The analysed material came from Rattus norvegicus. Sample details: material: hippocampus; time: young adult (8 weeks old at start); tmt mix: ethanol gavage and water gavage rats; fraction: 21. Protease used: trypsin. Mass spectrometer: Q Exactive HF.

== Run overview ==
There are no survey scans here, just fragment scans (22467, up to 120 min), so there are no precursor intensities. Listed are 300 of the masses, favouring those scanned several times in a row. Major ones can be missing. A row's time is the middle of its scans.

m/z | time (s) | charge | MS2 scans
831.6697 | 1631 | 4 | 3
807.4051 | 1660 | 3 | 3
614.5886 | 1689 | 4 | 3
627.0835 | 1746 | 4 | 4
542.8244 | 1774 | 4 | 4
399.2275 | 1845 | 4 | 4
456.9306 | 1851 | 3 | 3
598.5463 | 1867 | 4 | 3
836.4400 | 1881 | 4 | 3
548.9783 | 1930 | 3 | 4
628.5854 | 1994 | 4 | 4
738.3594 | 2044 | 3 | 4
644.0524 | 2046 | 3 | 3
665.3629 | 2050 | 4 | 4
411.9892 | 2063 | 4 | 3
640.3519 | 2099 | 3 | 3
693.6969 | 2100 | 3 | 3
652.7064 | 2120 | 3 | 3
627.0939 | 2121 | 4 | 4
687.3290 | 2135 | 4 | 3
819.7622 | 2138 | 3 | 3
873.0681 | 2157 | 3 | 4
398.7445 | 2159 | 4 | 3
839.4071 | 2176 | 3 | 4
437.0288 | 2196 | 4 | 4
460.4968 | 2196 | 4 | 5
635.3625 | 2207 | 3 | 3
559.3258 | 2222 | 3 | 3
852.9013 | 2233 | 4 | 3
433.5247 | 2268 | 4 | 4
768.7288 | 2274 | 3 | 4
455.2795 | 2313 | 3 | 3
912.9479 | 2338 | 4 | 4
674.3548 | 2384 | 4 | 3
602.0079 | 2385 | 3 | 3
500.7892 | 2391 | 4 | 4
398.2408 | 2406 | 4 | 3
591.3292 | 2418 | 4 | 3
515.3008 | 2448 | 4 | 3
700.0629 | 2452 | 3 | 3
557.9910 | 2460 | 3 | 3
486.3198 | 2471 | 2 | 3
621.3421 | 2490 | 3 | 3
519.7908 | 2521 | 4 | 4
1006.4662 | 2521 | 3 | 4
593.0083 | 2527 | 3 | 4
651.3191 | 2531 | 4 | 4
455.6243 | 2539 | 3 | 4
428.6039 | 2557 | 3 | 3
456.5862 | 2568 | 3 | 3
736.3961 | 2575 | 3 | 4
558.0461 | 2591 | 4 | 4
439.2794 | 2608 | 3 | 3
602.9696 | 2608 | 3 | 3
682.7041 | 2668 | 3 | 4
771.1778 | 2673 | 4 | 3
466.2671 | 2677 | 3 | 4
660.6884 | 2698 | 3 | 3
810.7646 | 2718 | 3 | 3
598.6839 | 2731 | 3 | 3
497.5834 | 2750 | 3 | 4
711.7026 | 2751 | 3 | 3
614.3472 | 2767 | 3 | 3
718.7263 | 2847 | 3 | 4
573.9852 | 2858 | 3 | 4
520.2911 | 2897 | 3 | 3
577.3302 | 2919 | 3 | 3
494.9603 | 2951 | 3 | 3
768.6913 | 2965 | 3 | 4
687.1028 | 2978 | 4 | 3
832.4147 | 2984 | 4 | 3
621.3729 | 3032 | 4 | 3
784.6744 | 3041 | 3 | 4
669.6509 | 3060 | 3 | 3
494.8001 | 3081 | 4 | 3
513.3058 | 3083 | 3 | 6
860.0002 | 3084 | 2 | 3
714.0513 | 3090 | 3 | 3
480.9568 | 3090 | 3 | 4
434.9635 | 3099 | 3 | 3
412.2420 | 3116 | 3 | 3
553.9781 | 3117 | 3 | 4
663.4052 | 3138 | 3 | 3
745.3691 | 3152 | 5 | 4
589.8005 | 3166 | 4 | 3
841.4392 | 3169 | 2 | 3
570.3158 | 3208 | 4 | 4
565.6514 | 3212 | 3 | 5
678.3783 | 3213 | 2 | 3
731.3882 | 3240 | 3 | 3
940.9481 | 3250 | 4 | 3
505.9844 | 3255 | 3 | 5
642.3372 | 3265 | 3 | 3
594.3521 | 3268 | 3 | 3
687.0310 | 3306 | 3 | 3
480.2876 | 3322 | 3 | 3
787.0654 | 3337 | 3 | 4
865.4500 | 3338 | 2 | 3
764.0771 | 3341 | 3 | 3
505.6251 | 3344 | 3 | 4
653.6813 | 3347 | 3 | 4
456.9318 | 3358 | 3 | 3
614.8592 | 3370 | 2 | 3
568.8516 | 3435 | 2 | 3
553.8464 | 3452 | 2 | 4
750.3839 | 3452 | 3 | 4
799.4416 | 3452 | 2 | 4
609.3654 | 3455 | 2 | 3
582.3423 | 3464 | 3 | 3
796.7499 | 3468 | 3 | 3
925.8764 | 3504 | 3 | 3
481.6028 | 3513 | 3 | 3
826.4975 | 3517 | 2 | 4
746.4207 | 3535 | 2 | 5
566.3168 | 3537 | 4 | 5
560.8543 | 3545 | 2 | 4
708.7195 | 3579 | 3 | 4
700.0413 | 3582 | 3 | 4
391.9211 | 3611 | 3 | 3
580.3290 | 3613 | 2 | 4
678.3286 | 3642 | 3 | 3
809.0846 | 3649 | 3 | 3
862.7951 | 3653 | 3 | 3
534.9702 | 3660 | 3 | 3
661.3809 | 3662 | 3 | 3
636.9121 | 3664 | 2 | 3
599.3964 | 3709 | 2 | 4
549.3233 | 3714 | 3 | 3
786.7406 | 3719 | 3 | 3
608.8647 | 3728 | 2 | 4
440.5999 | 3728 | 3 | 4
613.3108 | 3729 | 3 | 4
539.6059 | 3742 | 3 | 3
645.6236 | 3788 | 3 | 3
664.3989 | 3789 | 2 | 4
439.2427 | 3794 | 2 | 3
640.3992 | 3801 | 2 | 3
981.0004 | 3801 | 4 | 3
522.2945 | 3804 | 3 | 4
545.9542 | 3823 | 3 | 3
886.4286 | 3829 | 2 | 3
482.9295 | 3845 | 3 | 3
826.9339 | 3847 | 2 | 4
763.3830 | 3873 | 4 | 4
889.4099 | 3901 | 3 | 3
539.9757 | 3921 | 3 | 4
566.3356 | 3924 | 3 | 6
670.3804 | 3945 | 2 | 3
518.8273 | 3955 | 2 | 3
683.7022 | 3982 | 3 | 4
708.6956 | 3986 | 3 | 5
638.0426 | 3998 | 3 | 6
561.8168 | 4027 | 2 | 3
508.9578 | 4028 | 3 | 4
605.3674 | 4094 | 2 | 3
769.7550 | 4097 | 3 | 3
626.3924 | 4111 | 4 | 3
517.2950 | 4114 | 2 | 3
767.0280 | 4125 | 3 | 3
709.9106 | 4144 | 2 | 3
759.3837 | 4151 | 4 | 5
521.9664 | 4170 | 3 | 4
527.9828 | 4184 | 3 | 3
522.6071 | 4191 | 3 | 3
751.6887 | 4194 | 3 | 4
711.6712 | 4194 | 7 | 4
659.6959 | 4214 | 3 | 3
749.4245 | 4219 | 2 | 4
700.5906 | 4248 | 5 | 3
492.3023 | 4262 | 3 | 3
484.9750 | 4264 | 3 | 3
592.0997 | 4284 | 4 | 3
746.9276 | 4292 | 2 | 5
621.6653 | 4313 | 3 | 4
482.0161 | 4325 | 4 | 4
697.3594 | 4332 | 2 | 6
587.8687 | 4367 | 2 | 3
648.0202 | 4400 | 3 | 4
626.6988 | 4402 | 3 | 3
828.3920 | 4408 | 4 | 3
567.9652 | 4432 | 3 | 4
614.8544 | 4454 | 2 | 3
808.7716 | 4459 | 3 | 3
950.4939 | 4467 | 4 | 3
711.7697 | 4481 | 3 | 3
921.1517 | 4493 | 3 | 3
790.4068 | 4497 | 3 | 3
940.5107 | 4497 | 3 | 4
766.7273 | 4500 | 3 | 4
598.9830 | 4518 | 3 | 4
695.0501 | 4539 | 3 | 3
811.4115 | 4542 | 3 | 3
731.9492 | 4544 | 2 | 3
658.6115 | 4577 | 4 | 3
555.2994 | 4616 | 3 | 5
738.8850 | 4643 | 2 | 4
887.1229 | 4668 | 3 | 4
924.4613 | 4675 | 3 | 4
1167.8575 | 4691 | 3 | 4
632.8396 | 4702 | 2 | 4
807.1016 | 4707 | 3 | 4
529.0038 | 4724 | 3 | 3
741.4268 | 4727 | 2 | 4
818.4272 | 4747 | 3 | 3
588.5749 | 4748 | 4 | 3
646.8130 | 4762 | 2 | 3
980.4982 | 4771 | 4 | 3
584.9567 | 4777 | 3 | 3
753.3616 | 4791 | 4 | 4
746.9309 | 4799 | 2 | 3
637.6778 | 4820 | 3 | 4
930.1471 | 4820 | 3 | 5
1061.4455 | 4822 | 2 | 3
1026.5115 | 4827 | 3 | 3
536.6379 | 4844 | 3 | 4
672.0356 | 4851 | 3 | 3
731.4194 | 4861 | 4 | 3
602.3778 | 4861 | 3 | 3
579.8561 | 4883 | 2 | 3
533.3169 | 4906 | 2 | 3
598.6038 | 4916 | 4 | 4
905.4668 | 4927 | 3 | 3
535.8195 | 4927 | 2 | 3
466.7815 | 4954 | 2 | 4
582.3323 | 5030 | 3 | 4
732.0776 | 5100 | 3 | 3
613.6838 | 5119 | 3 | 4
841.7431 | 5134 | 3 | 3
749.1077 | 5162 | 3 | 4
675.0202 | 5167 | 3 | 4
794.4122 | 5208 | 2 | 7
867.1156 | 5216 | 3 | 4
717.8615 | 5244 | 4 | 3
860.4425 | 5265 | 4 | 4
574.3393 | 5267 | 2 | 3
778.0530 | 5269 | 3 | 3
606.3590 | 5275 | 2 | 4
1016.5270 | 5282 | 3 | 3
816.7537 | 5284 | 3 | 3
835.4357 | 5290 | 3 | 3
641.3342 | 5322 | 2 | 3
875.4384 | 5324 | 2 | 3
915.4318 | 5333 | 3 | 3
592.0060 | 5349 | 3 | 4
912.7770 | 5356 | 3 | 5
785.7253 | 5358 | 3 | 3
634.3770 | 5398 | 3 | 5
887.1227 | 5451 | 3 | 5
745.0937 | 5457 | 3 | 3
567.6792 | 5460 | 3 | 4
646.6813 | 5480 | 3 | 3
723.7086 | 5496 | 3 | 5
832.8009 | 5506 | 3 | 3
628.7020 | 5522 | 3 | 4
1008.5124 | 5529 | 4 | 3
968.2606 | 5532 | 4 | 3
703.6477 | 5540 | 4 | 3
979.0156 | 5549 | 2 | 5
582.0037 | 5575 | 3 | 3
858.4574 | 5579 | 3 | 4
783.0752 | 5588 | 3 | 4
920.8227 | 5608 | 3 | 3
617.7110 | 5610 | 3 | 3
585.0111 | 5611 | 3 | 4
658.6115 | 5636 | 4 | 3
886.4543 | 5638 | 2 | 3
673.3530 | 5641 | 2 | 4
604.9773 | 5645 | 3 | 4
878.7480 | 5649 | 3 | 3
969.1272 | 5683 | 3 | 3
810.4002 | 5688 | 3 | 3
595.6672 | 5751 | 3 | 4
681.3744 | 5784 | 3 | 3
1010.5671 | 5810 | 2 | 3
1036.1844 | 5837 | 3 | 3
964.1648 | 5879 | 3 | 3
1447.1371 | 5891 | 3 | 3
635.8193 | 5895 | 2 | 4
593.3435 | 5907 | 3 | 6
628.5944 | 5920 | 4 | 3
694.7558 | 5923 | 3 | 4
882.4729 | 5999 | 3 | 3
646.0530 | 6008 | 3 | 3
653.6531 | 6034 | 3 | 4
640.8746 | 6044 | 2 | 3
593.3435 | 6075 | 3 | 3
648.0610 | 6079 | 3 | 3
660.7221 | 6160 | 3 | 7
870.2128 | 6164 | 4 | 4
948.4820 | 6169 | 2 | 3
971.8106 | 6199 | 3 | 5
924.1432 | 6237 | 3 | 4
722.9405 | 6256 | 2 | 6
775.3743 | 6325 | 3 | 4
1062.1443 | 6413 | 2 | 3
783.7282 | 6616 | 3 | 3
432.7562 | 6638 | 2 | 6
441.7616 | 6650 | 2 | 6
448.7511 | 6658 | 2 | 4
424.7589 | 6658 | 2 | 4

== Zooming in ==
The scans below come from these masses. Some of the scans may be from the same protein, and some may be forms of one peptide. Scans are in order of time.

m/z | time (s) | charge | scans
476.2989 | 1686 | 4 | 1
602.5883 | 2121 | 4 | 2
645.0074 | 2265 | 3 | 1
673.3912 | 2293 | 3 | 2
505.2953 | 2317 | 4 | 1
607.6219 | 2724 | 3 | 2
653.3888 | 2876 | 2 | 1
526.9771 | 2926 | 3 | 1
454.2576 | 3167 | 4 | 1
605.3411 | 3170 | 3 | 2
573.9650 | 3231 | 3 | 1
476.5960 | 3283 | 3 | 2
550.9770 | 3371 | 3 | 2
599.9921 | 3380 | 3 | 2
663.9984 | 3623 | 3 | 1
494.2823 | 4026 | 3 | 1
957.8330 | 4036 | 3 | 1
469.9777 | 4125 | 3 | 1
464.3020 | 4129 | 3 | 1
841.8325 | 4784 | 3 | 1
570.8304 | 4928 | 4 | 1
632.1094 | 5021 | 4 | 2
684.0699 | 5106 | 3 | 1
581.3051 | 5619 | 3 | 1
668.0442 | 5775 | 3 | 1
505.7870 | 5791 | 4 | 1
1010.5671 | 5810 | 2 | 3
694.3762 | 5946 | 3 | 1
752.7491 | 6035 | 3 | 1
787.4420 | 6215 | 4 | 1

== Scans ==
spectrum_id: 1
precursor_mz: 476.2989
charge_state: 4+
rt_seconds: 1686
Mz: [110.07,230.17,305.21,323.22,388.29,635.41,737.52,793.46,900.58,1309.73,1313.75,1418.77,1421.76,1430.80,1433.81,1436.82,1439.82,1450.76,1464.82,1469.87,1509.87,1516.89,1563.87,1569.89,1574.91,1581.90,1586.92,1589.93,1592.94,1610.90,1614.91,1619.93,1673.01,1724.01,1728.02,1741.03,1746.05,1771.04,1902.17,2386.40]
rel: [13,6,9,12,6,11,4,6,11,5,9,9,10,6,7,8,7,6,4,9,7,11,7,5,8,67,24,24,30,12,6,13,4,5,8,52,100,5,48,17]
What it could be:
#1 (+304.21)-K(+304.21)YPNRPSK(+304.21) (confidence 0.90)
Identified fragments: parent 1902.17 | y3 635.41 | b2 900.58 | whole tag 305.21 | b1 737.52

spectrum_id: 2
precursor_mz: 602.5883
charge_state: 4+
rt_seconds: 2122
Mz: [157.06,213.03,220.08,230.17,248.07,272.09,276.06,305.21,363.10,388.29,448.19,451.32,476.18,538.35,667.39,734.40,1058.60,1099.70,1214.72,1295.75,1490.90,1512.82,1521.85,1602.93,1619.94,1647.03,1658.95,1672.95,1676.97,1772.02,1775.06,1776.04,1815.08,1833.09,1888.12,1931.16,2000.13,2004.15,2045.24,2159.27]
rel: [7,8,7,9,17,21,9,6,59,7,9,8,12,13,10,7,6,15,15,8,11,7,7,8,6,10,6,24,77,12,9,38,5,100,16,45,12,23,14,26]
What it could be:
#1 SC(+57.02)DLVGEK(+304.21)DK(+304.21)ESK(+304.21) (confidence 0.99)
Identified fragments: y8 1833.09 | b3 363.10 | b2 248.07 | y5 1214.72 | y4 1099.70 | y10 2045.24 | y2 538.35 | b4 476.18 | y6 1647.03 | y3 667.39 | a4 448.19 | int. C(+57.02)D 276.06 | y1 451.32 | int. GEK(+304.21)D 734.40 | a2 220.08 | whole tag 305.21 | y8-H2O 1815.08

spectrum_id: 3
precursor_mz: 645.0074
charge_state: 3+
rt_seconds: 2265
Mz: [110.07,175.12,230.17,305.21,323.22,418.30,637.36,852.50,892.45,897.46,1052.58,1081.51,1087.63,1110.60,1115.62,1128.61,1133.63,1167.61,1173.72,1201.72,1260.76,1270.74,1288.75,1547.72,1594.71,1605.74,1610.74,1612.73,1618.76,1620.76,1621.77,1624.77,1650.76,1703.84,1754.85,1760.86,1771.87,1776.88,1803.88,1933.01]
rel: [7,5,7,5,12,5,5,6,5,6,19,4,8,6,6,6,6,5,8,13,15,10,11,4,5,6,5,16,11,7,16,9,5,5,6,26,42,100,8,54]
What it could be:
#1 (+304.21)-GFQEDAEMNK(+304.21)R (confidence 0.90)
Identified fragments: parent 1933.01 | y6 1052.58 | y4 852.50 | y7 1167.61 | whole tag 305.21 | y1 175.12 | b3 637.36 | b7 1081.51

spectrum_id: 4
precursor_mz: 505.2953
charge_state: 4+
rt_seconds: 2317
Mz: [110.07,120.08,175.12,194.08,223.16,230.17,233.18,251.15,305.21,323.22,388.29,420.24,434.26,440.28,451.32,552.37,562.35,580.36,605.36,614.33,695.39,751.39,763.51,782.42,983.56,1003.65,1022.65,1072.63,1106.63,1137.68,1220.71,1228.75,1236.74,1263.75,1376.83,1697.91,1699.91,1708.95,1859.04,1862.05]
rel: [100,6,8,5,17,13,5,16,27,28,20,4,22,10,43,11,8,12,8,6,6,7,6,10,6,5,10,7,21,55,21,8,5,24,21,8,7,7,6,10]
What it could be:
#1 (+304.21)-EVGK(+304.21)DVSDEK(+304.21) (confidence 0.99)
Identified fragments: b5 1137.68 | y1 451.32 | whole tag 305.21 | b1 434.26 | y2 580.36 | y4 782.42 | b4 1022.65 | a3 562.35 | int. GK(+304.21)D 605.36 | y3 695.39 | b6 1236.74

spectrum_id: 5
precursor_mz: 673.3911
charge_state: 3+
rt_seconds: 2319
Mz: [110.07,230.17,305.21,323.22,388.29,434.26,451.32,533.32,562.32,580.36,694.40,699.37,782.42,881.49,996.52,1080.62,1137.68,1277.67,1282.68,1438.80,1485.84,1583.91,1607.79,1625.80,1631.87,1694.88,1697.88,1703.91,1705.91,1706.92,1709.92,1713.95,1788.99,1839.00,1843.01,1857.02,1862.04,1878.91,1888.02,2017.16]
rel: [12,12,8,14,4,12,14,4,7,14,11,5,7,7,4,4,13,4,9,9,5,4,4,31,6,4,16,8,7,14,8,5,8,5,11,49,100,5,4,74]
Same neutral mass as scan 4, at another charge and at about the same time. Recurring here: scan 4's b1, b5, y1, y2 and y4.
What it could be:
#1 (+304.21)-EVGK(+304.21)DVSDEK(+304.21) (confidence 0.99)
Identified fragments: y2 580.36 | y1 451.32 | b5 1137.68 | b1 434.26 | b8 1438.80 | whole tag 305.21 | y5 881.49 | y4 782.42 | y8 1485.84 | y6 996.52 | b2 533.32

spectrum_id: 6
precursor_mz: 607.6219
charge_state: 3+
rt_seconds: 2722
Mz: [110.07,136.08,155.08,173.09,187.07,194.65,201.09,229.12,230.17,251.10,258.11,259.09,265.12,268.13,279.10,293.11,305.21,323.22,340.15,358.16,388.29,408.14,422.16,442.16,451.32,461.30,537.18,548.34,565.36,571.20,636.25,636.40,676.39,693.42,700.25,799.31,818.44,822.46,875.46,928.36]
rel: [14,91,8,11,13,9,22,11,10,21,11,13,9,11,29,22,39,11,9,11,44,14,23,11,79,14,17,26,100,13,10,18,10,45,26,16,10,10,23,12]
What it could be:
#1 YDYEEVEAEGANK(+304.21) (confidence 0.99)
Identified fragments: y2 565.36 | Imm-Y 136.08 | y1 451.32 | y4 693.42 | whole tag 305.21 | b2 279.10 | b5 700.25 | y2-NH3 548.34 | int. YEE 422.16 | int. YE 293.11 | int. EA 201.09 | a2 251.10 | y3 636.40 | int. DYEE 537.18 | b6 799.31 | int. DYE 408.14 | b4 571.20 | int. EE 259.09 | int. EG 187.07 | b7 928.36 | int. EV 229.12 | b3 442.16 | int. EA-CO 173.09 | int. AEG 258.11 | int. EEV 358.16 | y5 822.46 | y4-NH3 676.39 | int. YE-CO 265.12 | int. EEV-H2O 340.15

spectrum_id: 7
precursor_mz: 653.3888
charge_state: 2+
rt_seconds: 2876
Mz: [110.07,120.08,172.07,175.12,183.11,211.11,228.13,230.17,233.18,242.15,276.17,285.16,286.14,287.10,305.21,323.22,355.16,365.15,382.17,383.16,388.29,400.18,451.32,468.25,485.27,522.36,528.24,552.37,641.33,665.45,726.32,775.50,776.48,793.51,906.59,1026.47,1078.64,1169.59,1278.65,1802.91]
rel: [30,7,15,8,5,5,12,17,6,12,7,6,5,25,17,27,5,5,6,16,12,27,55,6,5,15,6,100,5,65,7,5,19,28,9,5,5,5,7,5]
What it could be:
#1 INGDLQITK(+304.21) (confidence 0.99)
Identified fragments: y2 552.37 | y3 665.45 | y1 451.32 | y4 793.51 | b4 400.18 | int. NGD 287.10 | y4-NH3 776.48 | whole tag 305.21 | b4-NH3 383.16 | int. NG 172.07 | b2 228.13 | int. LQ 242.15 | y5 906.59 | b3 285.16 | b4-H2O 382.17 | y4-H2O 775.50 | y7 1078.64 | int. GDL 286.14 | b6 641.33 | b2-NH3 211.11

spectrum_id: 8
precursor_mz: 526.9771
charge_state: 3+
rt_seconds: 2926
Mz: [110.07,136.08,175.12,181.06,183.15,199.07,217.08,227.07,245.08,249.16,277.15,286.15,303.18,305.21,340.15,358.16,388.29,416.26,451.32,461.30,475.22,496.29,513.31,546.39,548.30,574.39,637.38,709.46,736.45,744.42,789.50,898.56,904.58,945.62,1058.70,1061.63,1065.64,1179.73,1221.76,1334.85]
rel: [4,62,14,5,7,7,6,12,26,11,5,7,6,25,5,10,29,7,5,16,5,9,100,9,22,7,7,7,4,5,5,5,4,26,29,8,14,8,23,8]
What it could be:
#1 EDLYLK(+304.21)PIQR (confidence 0.99)
Identified fragments: y4 513.31 | Imm-Y 136.08 | y6 1058.70 | y5 945.62 | b2 245.08 | whole tag 305.21 | y7 1221.76 | y1 175.12 | b2-H2O 227.07 | int. LY-CO 249.16 | b3 358.16 | int. LK(+304.21) 546.39 | y4-NH3 496.29 | y8 1334.85 | y2-NH3 286.15 | int. YLK(+304.21) 709.46 | y3 416.26 | a2 217.08 | y2 303.18 | int. LY 277.15 | b3-H2O 340.15

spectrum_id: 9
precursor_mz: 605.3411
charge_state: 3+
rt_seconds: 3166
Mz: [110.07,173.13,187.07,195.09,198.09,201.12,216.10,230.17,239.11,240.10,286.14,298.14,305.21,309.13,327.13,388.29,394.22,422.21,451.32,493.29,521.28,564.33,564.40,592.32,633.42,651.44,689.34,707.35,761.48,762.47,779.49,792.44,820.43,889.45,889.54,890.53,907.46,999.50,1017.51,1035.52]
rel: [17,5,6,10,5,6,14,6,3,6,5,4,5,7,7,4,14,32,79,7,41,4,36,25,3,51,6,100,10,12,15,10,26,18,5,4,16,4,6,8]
What it could be:
#1 HGGGIVADLSQQSLK(+304.21) (confidence 0.99)
Identified fragments: b8 707.35 | y1 451.32 | y3 651.44 | b6 521.28 | y2 564.40 | b5 422.21 | b9 820.43 | b7 592.32 | b10-H2O 889.45 | Imm-H 110.07 | b10 907.46 | y4 779.49 | int. SQ 216.10 | a5 394.22 | y4-NH3 762.47 | a9 792.44 | b2 195.09 | y4-H2O 761.48 | b11 1035.52 | a6 493.29 | b4 309.13 | int. LS 201.12 | b8-H2O 689.34 | int. AD 187.07 | b11-H2O 1017.51 | int. SQ-H2O 198.09 | int. LS-CO 173.13 | whole tag 305.21 | y5-H2O 889.54 | int. VAD 286.14 | y5-NH3 890.53 | a7 564.33 | y3-H2O 633.42

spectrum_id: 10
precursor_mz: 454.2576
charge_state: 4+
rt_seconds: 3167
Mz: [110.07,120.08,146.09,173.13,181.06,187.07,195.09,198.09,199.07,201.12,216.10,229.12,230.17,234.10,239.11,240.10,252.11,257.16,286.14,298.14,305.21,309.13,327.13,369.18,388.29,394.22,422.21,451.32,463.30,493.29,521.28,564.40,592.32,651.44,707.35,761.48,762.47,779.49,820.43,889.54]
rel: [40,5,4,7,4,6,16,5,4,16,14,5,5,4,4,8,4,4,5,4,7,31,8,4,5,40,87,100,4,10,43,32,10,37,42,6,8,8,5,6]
Same neutral mass as scan 9, in a different charge state and at about the same time. Shared peaks include that scan's b6, b7, b8, b9, y1, y2, y3 and y4.
What it could be:
#1 HGGGIVADLSQQSLK(+304.21) (confidence 0.99)
Identified fragments: y1 451.32 | b5 422.21 | b6 521.28 | b8 707.35 | a5 394.22 | Imm-H 110.07 | y3 651.44 | y2 564.40 | b4 309.13 | int. LS 201.12 | b2 195.09 | int. SQ 216.10 | a6 493.29 | b7 592.32 | y4 779.49 | y4-NH3 762.47 | int. LS-CO 173.13 | whole tag 305.21 | y5-H2O 889.54 | int. AD 187.07 | y4-H2O 761.48 | int. SQ-H2O 198.09 | int. DL 229.12 | b9 820.43 | int. VAD 286.14 | b3 252.11 | b3-H2O 234.10

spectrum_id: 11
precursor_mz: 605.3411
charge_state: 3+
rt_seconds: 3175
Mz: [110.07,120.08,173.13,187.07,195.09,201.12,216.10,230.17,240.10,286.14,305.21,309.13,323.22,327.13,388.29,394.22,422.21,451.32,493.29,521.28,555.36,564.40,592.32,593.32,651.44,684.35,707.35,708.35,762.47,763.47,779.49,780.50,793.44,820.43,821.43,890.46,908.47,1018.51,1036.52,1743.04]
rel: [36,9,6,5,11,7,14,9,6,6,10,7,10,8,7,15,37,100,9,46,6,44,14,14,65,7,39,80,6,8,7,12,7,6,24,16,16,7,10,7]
The same precursor as scan 9 and at about the same time. The peaks in common include that scan's b6, b7, b8, b9, y1, y2, y3 and y4.
What it could be:
#1 HGGGIVADLSQQSLK(+304.21) (confidence 0.99)
Identified fragments: y1 451.32 | y3 651.44 | b6 521.28 | y2 564.40 | b8 707.35 | b5 422.21 | Imm-H 110.07 | a5 394.22 | int. SQ 216.10 | b7 592.32 | b2 195.09 | whole tag 305.21 | a6 493.29 | b4 309.13 | y4 779.49 | int. LS 201.12 | b9 820.43 | int. LS-CO 173.13 | int. VAD 286.14 | y4-NH3 762.47 | int. AD 187.07

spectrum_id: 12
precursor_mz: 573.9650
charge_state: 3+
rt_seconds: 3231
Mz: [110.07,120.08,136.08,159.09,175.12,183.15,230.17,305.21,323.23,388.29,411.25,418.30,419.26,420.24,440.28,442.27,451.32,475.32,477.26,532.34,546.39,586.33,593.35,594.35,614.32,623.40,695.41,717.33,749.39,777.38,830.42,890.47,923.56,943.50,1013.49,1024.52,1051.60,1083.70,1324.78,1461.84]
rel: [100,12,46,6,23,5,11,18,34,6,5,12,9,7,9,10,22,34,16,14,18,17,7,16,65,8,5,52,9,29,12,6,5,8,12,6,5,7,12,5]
What it could be:
#1 (+304.21)-N(+0.98)GHYIIPQMADR (confidence 0.98)
Identified fragments: Imm-H 110.07 | b3 614.32 | y6 717.33 | Imm-Y 136.08 | b4 777.38 | y1 175.12 | whole tag 305.21 | a3 586.33 | b2 477.26 | y7 830.42 | a4 749.39 | y8 943.50 | b1 420.24 | b5 890.47

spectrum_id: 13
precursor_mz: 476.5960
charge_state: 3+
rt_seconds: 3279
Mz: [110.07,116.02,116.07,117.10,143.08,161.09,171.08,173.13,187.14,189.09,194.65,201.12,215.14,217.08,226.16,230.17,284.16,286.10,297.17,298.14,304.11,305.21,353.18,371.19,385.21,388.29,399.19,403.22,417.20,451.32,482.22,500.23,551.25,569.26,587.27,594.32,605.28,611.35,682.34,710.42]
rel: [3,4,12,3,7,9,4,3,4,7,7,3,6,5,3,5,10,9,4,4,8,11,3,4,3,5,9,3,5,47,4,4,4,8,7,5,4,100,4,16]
What it could be:
#1 STLTDSLVC(+57.02)K(+304.21) (confidence 0.99)
Identified fragments: y2 611.35 | y1 451.32 | y3 710.42 | whole tag 305.21 | b3-H2O 284.16 | int. TDS-H2O 286.10 | a2 161.09 | int. TDS 304.11 | b2 189.09 | b6-H2O 587.27 | int. TL 215.14 | int. LTDS 417.20 | y2-NH3 594.32 | int. TD 217.08 | b2-H2O 171.08 | int. TL-CO 187.14 | b5-H2O 500.23 | b6 605.28 | int. SL 201.12 | b4 403.22 | b4-H2O 385.21 | y1++ 226.16 | int. SL-CO 173.13

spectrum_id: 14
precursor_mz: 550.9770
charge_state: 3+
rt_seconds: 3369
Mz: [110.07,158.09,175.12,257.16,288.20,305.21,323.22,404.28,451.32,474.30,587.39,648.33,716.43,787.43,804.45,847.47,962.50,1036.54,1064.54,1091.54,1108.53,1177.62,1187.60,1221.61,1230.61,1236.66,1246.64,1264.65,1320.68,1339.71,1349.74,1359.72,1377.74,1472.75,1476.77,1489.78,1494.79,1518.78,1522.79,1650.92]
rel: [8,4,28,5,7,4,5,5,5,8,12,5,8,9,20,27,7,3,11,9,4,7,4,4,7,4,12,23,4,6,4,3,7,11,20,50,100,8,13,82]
What it could be:
#1 (+304.21)-VREDMELSLVR (confidence 0.99)
Identified fragments: parent 1650.92 | y1 175.12 | y7 847.47 | b8 1264.65 | b4 804.45 | y5 587.39 | b8-H2O 1246.64 | b6 1064.54 | b4-NH3 787.43 | y9 1091.54 | y4 474.30 | y6 716.43 | b9 1377.74 | y8 962.50 | b7 1177.62 | y10-NH3 1230.61 | y2-NH3 257.16 | b1 404.28 | a8 1236.66 | a9 1349.74 | y1-NH3 158.09 | whole tag 305.21 | a6 1036.54 | b9-H2O 1359.72

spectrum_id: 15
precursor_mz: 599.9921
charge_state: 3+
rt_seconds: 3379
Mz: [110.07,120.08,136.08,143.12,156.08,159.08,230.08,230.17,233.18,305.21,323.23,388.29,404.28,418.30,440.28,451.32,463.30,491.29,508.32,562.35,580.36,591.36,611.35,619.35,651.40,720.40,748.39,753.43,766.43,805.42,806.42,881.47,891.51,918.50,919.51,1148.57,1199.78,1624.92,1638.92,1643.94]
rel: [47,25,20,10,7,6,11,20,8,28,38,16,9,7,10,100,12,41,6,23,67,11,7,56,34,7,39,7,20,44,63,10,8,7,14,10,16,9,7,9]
What it could be:
#1 (+304.21)-WQEGLNDAEK(+304.21) (confidence 0.99)
Identified fragments: y1 451.32 | y2 580.36 | b2 619.35 | b4 805.42 | b1 491.29 | b3 748.39 | y3 651.40 | whole tag 305.21 | y2-H2O 562.35 | y4 766.43 | a1 463.30 | int. ND 230.08 | a2 591.36 | a3 720.40 | b5 918.50

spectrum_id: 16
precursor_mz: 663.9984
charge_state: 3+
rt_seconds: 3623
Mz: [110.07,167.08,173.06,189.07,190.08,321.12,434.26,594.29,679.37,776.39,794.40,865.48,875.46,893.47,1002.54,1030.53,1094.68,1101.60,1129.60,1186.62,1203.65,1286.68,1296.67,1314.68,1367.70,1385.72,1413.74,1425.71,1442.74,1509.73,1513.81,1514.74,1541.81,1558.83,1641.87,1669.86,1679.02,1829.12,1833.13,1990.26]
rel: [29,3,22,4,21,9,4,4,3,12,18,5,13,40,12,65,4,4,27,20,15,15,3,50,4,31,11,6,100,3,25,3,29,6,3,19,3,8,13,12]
What it could be:
#1 (+304.21)-EC(+57.02)ISVHVGQAGVQMGN (confidence 0.99)
Identified fragments: b11 1442.74 | b6 1030.53 | b9 1314.68 | b5 893.47 | b10 1385.72 | b12 1541.81 | Imm-H 110.07 | b7 1129.60 | a12 1513.81 | y2-NH3 173.06 | y2 190.08 | b8 1186.62 | b13 1669.86 | b4 794.40 | a9 1286.68 | b5-H2O 875.46 | a6 1002.54 | b4-H2O 776.39 | y3 321.12 | b11-NH3 1425.71 | a5 865.48 | b2 594.29 | int. MG 189.07 | b10-H2O 1367.70 | b1 434.26 | a7 1101.60 | a13 1641.87 | a3 679.37 | b9-H2O 1296.67

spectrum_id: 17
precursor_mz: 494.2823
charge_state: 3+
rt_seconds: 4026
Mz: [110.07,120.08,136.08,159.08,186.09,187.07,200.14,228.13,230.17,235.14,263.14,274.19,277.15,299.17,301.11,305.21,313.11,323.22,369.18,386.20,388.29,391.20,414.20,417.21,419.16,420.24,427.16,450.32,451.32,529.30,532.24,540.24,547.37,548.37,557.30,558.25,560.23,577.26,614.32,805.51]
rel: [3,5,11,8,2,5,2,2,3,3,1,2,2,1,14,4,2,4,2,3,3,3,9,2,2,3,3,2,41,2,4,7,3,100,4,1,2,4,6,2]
What it could be:
#1 DANLYVSGLPK(+304.21) (confidence 0.99)
Identified fragments: y2 548.37 | y1 451.32 | b3 301.11 | Imm-Y 136.08 | b4 414.20 | a2 159.08 | b2 187.07 | b5 577.26 | whole tag 305.21 | a4 386.20 | int. NLY 391.20 | int. YV-CO 235.14 | int. NL-CO 200.14 | b5-NH3 560.23 | int. NL 228.13 | int. AN 186.09 | int. LY 277.15 | y5 805.51 | int. ANL 299.17 | int. YV 263.14

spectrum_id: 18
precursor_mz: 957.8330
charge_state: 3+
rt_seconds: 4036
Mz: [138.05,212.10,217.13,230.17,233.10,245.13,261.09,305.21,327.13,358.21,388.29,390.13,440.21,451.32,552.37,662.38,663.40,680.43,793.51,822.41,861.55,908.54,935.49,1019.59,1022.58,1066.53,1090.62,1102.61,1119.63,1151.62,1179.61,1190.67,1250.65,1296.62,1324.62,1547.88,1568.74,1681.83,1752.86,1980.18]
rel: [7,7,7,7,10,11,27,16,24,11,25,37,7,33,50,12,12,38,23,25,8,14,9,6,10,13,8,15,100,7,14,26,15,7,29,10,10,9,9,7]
What it could be:
#1 MEEIC(+57.02)GGDK(+304.21)PFLAPNDLQTK(+304.21) (confidence 0.99)
Identified fragments: y7 1119.63 | y2 552.37 | y3 680.43 | b3 390.13 | y1 451.32 | b9 1324.62 | b2 261.09 | y8 1190.67 | int. PND 327.13 | y4 793.51 | whole tag 305.21 | y7-NH3 1102.61 | y5 908.54 | y3-NH3 663.40 | int. GGDK(+304.21) 662.38 | int. PF 245.13 | int. PFL 358.21 | a2 233.10 | y11 1547.88 | y6 1022.58 | b11 1568.74 | b12 1681.83 | b13 1752.86 | int. PN 212.10 | y12 1980.18 | a9 1296.62 | int. PNDL 440.21 | int. PF-CO 217.13

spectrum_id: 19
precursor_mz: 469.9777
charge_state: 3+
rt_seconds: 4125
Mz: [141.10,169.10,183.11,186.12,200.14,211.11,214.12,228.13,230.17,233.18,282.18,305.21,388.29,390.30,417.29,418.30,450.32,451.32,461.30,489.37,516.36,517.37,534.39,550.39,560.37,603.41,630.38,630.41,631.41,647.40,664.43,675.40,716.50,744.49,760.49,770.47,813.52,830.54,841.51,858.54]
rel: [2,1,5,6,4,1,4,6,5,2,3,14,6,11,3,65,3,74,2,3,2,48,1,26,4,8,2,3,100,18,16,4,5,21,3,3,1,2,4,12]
What it could be:
#1 (+304.21)-LVNLNVK(+304.21) (confidence 0.90)
#2 (+304.21)-IVNLNVK(+304.21) (confidence 0.10)
Mass alone cannot separate the I and L versions.
Identified fragments, assuming the first: b3 631.41 | y1 451.32 | b1 418.30 | b2 517.37 | y2 550.39 | b4 744.49 | y3-NH3 647.40 | y3 664.43 | whole tag 305.21 | b5 858.54 | a1 390.30 | a3 603.41 | int. VN-CO 186.12 | int. NL 228.13 | a4 716.50 | int. NL-CO 200.14 | b5-NH3 841.51 | int. VN 214.12 | a2 489.37 | y4-NH3 760.49 | a5 830.54

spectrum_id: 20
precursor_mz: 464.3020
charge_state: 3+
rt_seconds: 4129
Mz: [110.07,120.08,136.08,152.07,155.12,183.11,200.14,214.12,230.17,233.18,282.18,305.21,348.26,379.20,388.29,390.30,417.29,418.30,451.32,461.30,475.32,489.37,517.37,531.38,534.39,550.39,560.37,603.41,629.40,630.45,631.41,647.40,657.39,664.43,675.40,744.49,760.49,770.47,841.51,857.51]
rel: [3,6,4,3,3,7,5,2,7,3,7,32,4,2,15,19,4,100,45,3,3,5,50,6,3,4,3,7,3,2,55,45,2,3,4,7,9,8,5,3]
Compared with scan 19, the neutral mass is about 17.03 Da lighter. Shared peaks include that scan's b1, b2, b3, b4, y1 and y2. Shifted by that mass: scan 19's b5 to 841.51, y3 to 647.40.
What it could be:
#1 (+304.21)-LVNLN(-17.03)VK(+304.21) (confidence 0.70)
#2 (+304.21)-IVNLN(-17.03)VK(+304.21) (confidence 0.05)
Mass alone cannot separate the I and L versions.
Identified fragments, assuming the first: b1 418.30 | b3 631.41 | b2 517.37 | y3 647.40 | y1 451.32 | whole tag 305.21 | a1 390.30 | y4 760.49 | b4 744.49 | a3 603.41 | b5 841.51 | a2 489.37 | y2 550.39 | y5-NH3 857.51 | int. VN 214.12

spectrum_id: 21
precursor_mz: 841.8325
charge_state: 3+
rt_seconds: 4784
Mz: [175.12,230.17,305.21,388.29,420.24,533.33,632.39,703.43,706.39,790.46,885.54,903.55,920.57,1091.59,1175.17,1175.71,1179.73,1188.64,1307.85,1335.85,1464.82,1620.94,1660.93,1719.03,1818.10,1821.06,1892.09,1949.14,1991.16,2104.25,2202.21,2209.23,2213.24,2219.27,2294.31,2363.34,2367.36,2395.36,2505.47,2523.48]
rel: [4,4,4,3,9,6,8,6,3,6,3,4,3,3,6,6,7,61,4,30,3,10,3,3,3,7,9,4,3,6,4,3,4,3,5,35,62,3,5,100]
What it could be:
#1 (+304.21)-DLVASLK(+304.21)PGTQVMVLSTR (confidence 0.99)
Identified fragments: parent 2523.48 | y11 1188.64 | b7 1335.85 | y12 1620.94 | y15 1892.09 | b1 420.24 | b3 632.39 | y14 1821.06 | b4 703.43 | y17 2104.25 | b2 533.33 | b5 790.46 | whole tag 305.21 | a7 1307.85 | y1 175.12 | b13 1949.14 | b6 903.55 | y10 1091.59 | b12 1818.10 | y16 1991.16 | b6-H2O 885.54 | y6 706.39 | b11 1719.03

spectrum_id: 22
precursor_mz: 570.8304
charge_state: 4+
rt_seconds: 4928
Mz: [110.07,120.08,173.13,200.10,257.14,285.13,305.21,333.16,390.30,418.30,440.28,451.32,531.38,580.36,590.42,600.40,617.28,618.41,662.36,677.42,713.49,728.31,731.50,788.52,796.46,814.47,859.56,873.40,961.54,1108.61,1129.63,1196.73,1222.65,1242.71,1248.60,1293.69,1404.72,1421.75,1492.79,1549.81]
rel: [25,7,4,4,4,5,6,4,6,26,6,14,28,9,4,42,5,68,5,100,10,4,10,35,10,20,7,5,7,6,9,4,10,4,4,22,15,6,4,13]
What it could be:
#1 (+304.21)-LLSLGAQANFFHPEK(+304.21) (confidence 0.99)
Identified fragments: y3 677.42 | b3 618.41 | b3-H2O 600.40 | b5 788.52 | b2 531.38 | b1 418.30 | Imm-H 110.07 | y8 1293.69 | y4 814.47 | y9-NH3 1404.72 | y1 451.32 | y11 1549.81 | y7 1222.65 | b4 731.50 | y4-H2O 796.46 | b4-H2O 713.49 | y2 580.36 | b6 859.56 | Imm-F 120.08 | y5 961.54 | y9 1421.75 | a1 390.30 | whole tag 305.21 | y6 1108.61 | int. FH 285.13 | y10 1492.79 | int. ANF 333.16 | int. AQ 200.10 | int. FH-CO 257.14 | a3 590.42

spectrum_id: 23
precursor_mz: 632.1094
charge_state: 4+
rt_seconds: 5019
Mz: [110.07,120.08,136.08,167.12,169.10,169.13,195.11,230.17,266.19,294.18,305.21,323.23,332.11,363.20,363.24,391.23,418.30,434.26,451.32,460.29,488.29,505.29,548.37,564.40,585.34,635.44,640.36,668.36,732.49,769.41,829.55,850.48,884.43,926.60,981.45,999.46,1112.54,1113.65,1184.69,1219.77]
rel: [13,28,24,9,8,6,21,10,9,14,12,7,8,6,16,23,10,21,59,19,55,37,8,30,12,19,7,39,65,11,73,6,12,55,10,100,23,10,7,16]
What it could be:
#1 (+304.21)-EAYTDDLPPPPVPPPAIK(+304.21) (confidence 0.99)
Identified fragments: b6 999.46 | y5 829.55 | y4 732.49 | y1 451.32 | int. PPPPV 488.29 | y6 926.60 | b3 668.36 | b2 505.29 | y2 564.40 | Imm-Y 136.08 | int. PPPV 391.23 | b7 1112.54 | int. PP 195.11 | b1 434.26 | y3 635.44 | y9 1219.77 | int. PPV 294.18 | int. PPPPVP 585.34 | b5 884.43 | whole tag 305.21 | b4 769.41 | b6-H2O 981.45 | int. PP-CO 167.12 | int. TDD 332.11 | int. PA 169.10 | a3 640.36 | int. PPPA 363.20

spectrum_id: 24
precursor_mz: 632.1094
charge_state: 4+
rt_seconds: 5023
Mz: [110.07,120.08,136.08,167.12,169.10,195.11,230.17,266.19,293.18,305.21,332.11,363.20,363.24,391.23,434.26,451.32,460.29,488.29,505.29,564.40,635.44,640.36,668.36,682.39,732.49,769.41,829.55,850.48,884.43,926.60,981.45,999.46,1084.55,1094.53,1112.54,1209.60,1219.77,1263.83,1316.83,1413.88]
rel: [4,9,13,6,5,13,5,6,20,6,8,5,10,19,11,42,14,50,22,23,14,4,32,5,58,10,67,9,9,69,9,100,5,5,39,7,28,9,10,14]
The same precursor as scan 23 and at about the same time. Shared peaks include that scan's b7, y1, y2, y3, y4, y5, y6 and y9.
What it could be:
#1 (+304.21)-EAYTDDLPPPPVPPPAIK(+304.21) (confidence 0.99)
Identified fragments: b6 999.46 | y6 926.60 | y5 829.55 | y4 732.49 | int. PPPPV 488.29 | y1 451.32 | b7 1112.54 | b3 668.36 | y9 1219.77 | y2 564.40 | b2 505.29 | int. PPPV 391.23 | y11 1413.88 | y3 635.44 | Imm-Y 136.08 | int. PP 195.11 | b1 434.26 | y10 1316.83 | b4 769.41 | b6-H2O 981.45 | b5 884.43 | int. TDD 332.11 | b8 1209.60 | int. PP-CO 167.12 | whole tag 305.21 | a7 1084.55 | int. PPPA 363.20 | b7-H2O 1094.53 | int. PA 169.10 | a3 640.36

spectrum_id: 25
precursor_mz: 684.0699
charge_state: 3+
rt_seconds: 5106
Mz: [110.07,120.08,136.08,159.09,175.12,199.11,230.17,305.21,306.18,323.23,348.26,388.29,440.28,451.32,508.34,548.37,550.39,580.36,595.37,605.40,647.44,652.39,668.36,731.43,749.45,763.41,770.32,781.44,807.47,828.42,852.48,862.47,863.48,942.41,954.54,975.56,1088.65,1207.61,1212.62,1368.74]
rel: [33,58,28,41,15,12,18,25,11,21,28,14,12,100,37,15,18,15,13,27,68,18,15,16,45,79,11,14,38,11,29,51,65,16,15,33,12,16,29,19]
What it could be:
#1 (+304.21)-GASWGVLLVGGPGSGK(+304.21) (confidence 0.99)
Identified fragments: y1 451.32 | b5 763.41 | y7 863.48 | b6 862.47 | y5 749.45 | Imm-W 159.09 | y2 508.34 | b7 975.56 | whole tag 305.21 | y4 652.39 | y3 595.37 | b8 1088.65

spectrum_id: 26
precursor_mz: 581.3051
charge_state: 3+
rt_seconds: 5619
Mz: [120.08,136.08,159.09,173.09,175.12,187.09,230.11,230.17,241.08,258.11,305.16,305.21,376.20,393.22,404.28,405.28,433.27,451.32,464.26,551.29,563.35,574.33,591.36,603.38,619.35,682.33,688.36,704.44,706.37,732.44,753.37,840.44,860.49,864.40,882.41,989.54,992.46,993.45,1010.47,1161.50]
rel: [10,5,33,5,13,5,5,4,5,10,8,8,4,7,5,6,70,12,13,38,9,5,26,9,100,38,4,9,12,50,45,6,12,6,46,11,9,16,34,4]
What it could be:
#1 (+304.21)-QWLQEAMSAAFR (confidence 0.99)
Identified fragments: b2 619.35 | b1 433.27 | b3 732.44 | y8 882.41 | y7 753.37 | y6 682.33 | y5 551.29 | y9 1010.47 | Imm-W 159.09 | a2 591.36 | y9-NH3 993.45 | y4 464.26 | y1 175.12 | b4 860.49 | b5 989.54 | int. QE 258.11 | Imm-F 120.08 | a3 704.44 | y9-H2O 992.46 | y2-NH3 305.16 | whole tag 305.21 | y3 393.22 | y8-H2O 864.40 | a1 405.28 | int. SAA 230.11 | y3-NH3 376.20

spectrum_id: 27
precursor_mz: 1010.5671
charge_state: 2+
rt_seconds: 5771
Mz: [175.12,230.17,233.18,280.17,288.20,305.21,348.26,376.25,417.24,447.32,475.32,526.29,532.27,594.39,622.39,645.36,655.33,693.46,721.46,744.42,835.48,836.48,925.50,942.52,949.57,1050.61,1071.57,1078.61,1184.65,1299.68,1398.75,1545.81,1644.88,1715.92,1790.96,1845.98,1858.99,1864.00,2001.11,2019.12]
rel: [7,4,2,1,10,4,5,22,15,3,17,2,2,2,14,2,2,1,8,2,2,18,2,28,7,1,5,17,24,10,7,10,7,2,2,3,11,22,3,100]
What it could be:
#1 (+304.21)-AVFVDLEPTVIDEIR (confidence 0.99)
Identified fragments: y8 942.52 | y10 1184.65 | b1 376.25 | b5 836.48 | b2 475.32 | b7 1078.61 | y3 417.24 | b3 622.39 | y13 1545.81 | y2 288.20 | y11 1299.68 | b4 721.46 | y1 175.12 | y12 1398.75 | y14 1644.88 | b6 949.57 | a1 348.26 | y9 1071.57 | whole tag 305.21 | a2 447.32 | y4 532.27 | a3 594.39 | y5 645.36 | int. PTVID 526.29 | int. PTVIDE 655.33 | y8-NH3 925.50 | y6 744.42 | a4 693.46 | a7 1050.61

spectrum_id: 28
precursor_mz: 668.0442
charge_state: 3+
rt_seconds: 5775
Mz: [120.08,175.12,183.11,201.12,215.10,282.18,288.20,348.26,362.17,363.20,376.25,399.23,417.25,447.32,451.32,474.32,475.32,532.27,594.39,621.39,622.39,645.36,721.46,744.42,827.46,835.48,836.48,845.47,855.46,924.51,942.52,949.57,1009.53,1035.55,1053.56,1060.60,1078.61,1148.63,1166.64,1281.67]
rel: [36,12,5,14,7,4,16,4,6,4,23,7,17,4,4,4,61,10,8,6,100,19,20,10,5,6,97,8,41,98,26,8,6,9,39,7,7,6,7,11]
Relative to scan 27, this peptide measures about 18.01 Da lighter. Shared peaks include scan 27's b6, b7, y1, y2, y3, y4, y5 and y6. Shifted by that mass: that scan's y8 to 924.51, y9 to 1053.56, y10 to 1166.64, y11 to 1281.67.
What it could be:
#1 (+304.21)-AVFVDLEPT(-18.01)VIDEIR (confidence 0.60)
#2 (+304.21)-AVFVDLE(-18.01)PTVIDEIR (confidence 0.25)
The doubt is over which residue is modified.
Identified fragments, assuming the first: b3 622.39 | y8 924.51 | b5 836.48 | b2 475.32 | y9 1053.56 | Imm-F 120.08 | b1 376.25 | b4 721.46 | y5 645.36 | y3 417.25 | y2 288.20 | y1 175.12 | y11 1281.67 | y4 532.27 | y6 744.42 | y9-H2O 1035.55 | b6 949.57 | a3 594.39 | b7 1078.61 | int. VD 215.10 | b7-H2O 1060.60 | y10 1166.64 | y3-H2O 399.23 | int. FVD 362.17 | y10-H2O 1148.63 | int. T(-18.01)V 183.11 | y7 827.46 | a1 348.26 | a2 447.32

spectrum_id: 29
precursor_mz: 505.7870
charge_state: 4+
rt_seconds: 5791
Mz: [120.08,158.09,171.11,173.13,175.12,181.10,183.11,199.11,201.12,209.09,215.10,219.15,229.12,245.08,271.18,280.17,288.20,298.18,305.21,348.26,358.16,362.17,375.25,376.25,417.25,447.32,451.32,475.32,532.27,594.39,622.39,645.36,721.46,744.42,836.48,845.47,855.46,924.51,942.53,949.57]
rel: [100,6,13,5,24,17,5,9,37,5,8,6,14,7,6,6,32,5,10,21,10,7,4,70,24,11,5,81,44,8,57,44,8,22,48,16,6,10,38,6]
Same neutral mass as scan 27, at another charge and at about the same time. The peaks in common include scan 27's b6, y1, y2, y3, y4, y5, y6 and y8.
What it could be:
#1 (+304.21)-AVFVDLEPTVIDEIR (confidence 0.99)
Identified fragments: Imm-F 120.08 | b2 475.32 | b1 376.25 | b3 622.39 | b5 836.48 | y4 532.27 | y5 645.36 | y8 942.53 | int. TV 201.12 | y2 288.20 | y3 417.25 | y1 175.12 | y6 744.42 | a1 348.26 | int. PT-H2O 181.10 | y7 845.47 | int. DL 229.12 | int. PT-CO 171.11 | a2 447.32 | y8-H2O 924.51 | whole tag 305.21 | int. DLE 358.16 | int. PT 199.11 | a3 594.39 | int. VD 215.10 | b4 721.46 | int. FVD 362.17 | int. DE 245.08 | y1-NH3 158.09 | b6 949.57 | y2-NH3 271.18 | int. PTV-H2O 280.17 | int. TV-CO 173.13 | int. PTV 298.18 | int. TV-H2O 183.11

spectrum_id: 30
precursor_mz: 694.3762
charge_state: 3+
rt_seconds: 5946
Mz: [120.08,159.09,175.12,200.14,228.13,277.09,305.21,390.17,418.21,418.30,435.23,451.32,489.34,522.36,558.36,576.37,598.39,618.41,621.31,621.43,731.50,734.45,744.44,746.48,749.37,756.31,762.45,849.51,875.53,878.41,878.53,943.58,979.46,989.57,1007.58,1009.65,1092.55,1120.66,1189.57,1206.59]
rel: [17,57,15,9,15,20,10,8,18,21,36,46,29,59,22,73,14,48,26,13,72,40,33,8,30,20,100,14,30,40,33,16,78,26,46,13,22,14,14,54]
What it could be:
#1 (+304.21)-LASWINLTEQWPYR (confidence 0.99)
Identified fragments: b4 762.45 | y7 979.46 | b3 576.37 | Imm-W 159.09 | y9 1206.59 | a4 734.45 | y6 878.41 | y3 435.23 | b4-H2O 744.44 | b5 875.53 | y5 749.37 | b2 489.34 | y4 621.31 | b6 989.57 | y8 1092.55 | b3-H2O 558.36 | b1 418.30 | y3-NH3 418.21 | y1 175.12 | int. IN 228.13 | y9-NH3 1189.57 | whole tag 305.21 | int. IN-CO 200.14
Probably co-isolated: (+304.21)-TVLIM(+15.99)ELINNVAK(+304.21), charge 3, m/z 694.75; its peaks: y1 451.32 | y2 522.36 | b3 618.41 | y3 621.43 | b4 731.50 | y5 849.51 | b5 878.53 | b6 1007.58 | b7 1120.66

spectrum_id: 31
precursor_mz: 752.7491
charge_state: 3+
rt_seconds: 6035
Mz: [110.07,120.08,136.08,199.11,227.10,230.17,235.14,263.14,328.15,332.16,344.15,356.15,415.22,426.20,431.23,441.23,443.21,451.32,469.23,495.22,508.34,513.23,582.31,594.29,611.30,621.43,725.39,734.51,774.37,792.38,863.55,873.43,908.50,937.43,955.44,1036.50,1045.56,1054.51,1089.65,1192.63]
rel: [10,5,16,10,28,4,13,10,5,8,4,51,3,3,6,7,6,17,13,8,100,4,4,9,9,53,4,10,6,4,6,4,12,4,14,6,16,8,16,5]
What it could be:
#1 YVYSVLDDVIPEEILGK(+304.21) (confidence 0.99)
Identified fragments: y2 508.34 | y3 621.43 | int. PEE 356.15 | int. PE 227.10 | y1 451.32 | Imm-Y 136.08 | y7 1089.65 | b8 955.44 | a2 235.14 | int. IPEE 469.23 | int. PE-CO 199.11 | b2 263.14 | y4 734.51 | b5-H2O 594.29 | b4-H2O 495.22 | b9 1054.51 | y5 863.55 | int. VLDD 443.21 | b9-H2O 1036.50 | b8-H2O 937.43 | b4 513.23 | b6 725.39 | int. LDD 344.15 | int. PEEIL 582.31 | int. SVLD 415.22 | b3 426.20

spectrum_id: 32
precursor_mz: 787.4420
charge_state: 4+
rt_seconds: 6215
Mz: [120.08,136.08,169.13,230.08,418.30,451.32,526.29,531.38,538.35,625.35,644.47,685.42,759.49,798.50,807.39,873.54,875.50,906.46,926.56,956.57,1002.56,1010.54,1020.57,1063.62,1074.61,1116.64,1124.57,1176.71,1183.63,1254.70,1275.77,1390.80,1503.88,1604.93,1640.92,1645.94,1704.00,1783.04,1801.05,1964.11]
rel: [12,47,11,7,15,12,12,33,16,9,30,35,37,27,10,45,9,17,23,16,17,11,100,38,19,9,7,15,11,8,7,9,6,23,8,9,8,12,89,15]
What it could be:
#1 (+304.21)-IIIDNM(+15.99)YYPVTLDVLHQIFSK(+304.21) (confidence 0.99)
Identified fragments: b6 1020.57 | y13 1801.05 | Imm-Y 136.08 | b5 873.54 | y6 1063.62 | b4 759.49 | y3 685.42 | b2 531.38 | b3 644.47 | y4 798.50 | y11 1604.93 | y5 926.56 | b6-H2O 1002.56 | y2 538.35 | b6-CH4SO 956.57 | y14 1964.11 | b1 418.30 | y7 1176.71 | y1 451.32 | int. PVTLD 526.29 | y13-H2O 1783.04 | Imm-F 120.08 | b7 1183.63 | y9 1390.80 | int. PVTLDV 625.35 | y12 1704.00 | y8 1275.77 | int. DN 230.08 | y10 1503.88

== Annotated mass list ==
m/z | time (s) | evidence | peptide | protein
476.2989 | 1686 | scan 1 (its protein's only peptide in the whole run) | (+304.21)-K(+304.21)YPNRPSK(+304.21) | Egr1 (or a close relative) (rests on one peptide)
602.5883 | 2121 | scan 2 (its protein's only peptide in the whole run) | SC(+57.02)DLVGEK(+304.21)DK(+304.21)ESK(+304.21) | M6pr (rests on one peptide)
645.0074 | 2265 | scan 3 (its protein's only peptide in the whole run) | (+304.21)-GFQEDAEMNK(+304.21)R | Trpc6 (rests on one peptide)
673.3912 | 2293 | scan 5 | (+304.21)-EVGK(+304.21)DVSDEK(+304.21) | Cs
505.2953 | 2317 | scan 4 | (+304.21)-EVGK(+304.21)DVSDEK(+304.21) | Cs
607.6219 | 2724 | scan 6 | YDYEEVEAEGANK(+304.21) | Pgm1
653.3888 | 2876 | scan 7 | INGDLQITK(+304.21) | Lgalsl
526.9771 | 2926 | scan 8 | EDLYLK(+304.21)PIQR | Eef2
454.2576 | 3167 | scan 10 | HGGGIVADLSQQSLK(+304.21) | Ppp1r7
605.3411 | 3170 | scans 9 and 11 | HGGGIVADLSQQSLK(+304.21) | Ppp1r7
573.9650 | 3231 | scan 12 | (+304.21)-N(+0.98)GHYIIPQMADR | Git1
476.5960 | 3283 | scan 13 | STLTDSLVC(+57.02)K(+304.21) | Eef2
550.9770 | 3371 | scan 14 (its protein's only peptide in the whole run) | (+304.21)-VREDMELSLVR | Acap3 (rests on one peptide)
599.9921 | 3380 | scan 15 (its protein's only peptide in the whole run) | (+304.21)-WQEGLNDAEK(+304.21) | Atrx (rests on one peptide)
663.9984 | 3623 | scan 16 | (+304.21)-EC(+57.02)ISVHVGQAGVQMGN | Tuba4a
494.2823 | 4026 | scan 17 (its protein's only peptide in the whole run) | DANLYVSGLPK(+304.21) | Elavl4 (or a close relative) (rests on one peptide)
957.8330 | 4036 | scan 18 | MEEIC(+57.02)GGDK(+304.21)PFLAPNDLQTK(+304.21) | Atl1
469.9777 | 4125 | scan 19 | (+304.21)-LVNLNVK(+304.21) | Ptbp2
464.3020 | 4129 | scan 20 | (+304.21)-LVNLN(-17.03)VK(+304.21) (uncertain) | Ptbp2, if the peptide is right
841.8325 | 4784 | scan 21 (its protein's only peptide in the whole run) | (+304.21)-DLVASLK(+304.21)PGTQVMVLSTR | Scfd2 (rests on one peptide)
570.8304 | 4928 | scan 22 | (+304.21)-LLSLGAQANFFHPEK(+304.21) | Git1 (or a close relative)
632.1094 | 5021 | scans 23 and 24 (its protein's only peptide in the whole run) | (+304.21)-EAYTDDLPPPPVPPPAIK(+304.21) | Robo1 (rests on one peptide)
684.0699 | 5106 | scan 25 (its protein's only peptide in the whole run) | (+304.21)-GASWGVLLVGGPGSGK(+304.21) | Ankrd50 (rests on one peptide)
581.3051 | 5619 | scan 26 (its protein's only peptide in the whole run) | (+304.21)-QWLQEAMSAAFR | Hspbp1 (rests on one peptide)
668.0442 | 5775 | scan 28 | (+304.21)-AVFVDLEPT(-18.01)VIDEIR (site uncertain) | Tuba4a
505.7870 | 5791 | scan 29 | (+304.21)-AVFVDLEPTVIDEIR | Tuba4a
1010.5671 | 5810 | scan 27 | (+304.21)-AVFVDLEPTVIDEIR | Tuba4a
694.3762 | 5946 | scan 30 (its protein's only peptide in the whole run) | (+304.21)-LASWINLTEQWPYR | Kidins220 (rests on one peptide)
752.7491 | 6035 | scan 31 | YVYSVLDDVIPEEILGK(+304.21) | Map2k4
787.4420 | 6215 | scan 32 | (+304.21)-IIIDNM(+15.99)YYPVTLDVLHQIFSK(+304.21) | Ptbp2

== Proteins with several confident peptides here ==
- Scans 8 and 13: 2 peptides of Elongation factor 2 (Eef2, P05197). These scans cover residues 33-42 and 440-449 of its 858 residues.
- Scans 12 and 22: 2 peptides of ARF GTPase-activating protein GIT1 (Git1, Q9Z272). These scans cover residues 152-166 and 243-254 of its 770 residues. 1 of the peptides could also come from a close relative.
- Scans 16, 27, 28 and 29: 2 peptides of Tubulin alpha-4A chain (Tuba4a, Q5XIF6). These scans cover residues 3-18 and 65-79 of its 448 residues.
- Scans 19 and 32: 2 peptides of Polypyrimidine tract-binding protein 2 (Ptbp2, Q66H20). These scans cover residues 183-203 and 257-263 of its 531 residues. Scan 20 may belong here too.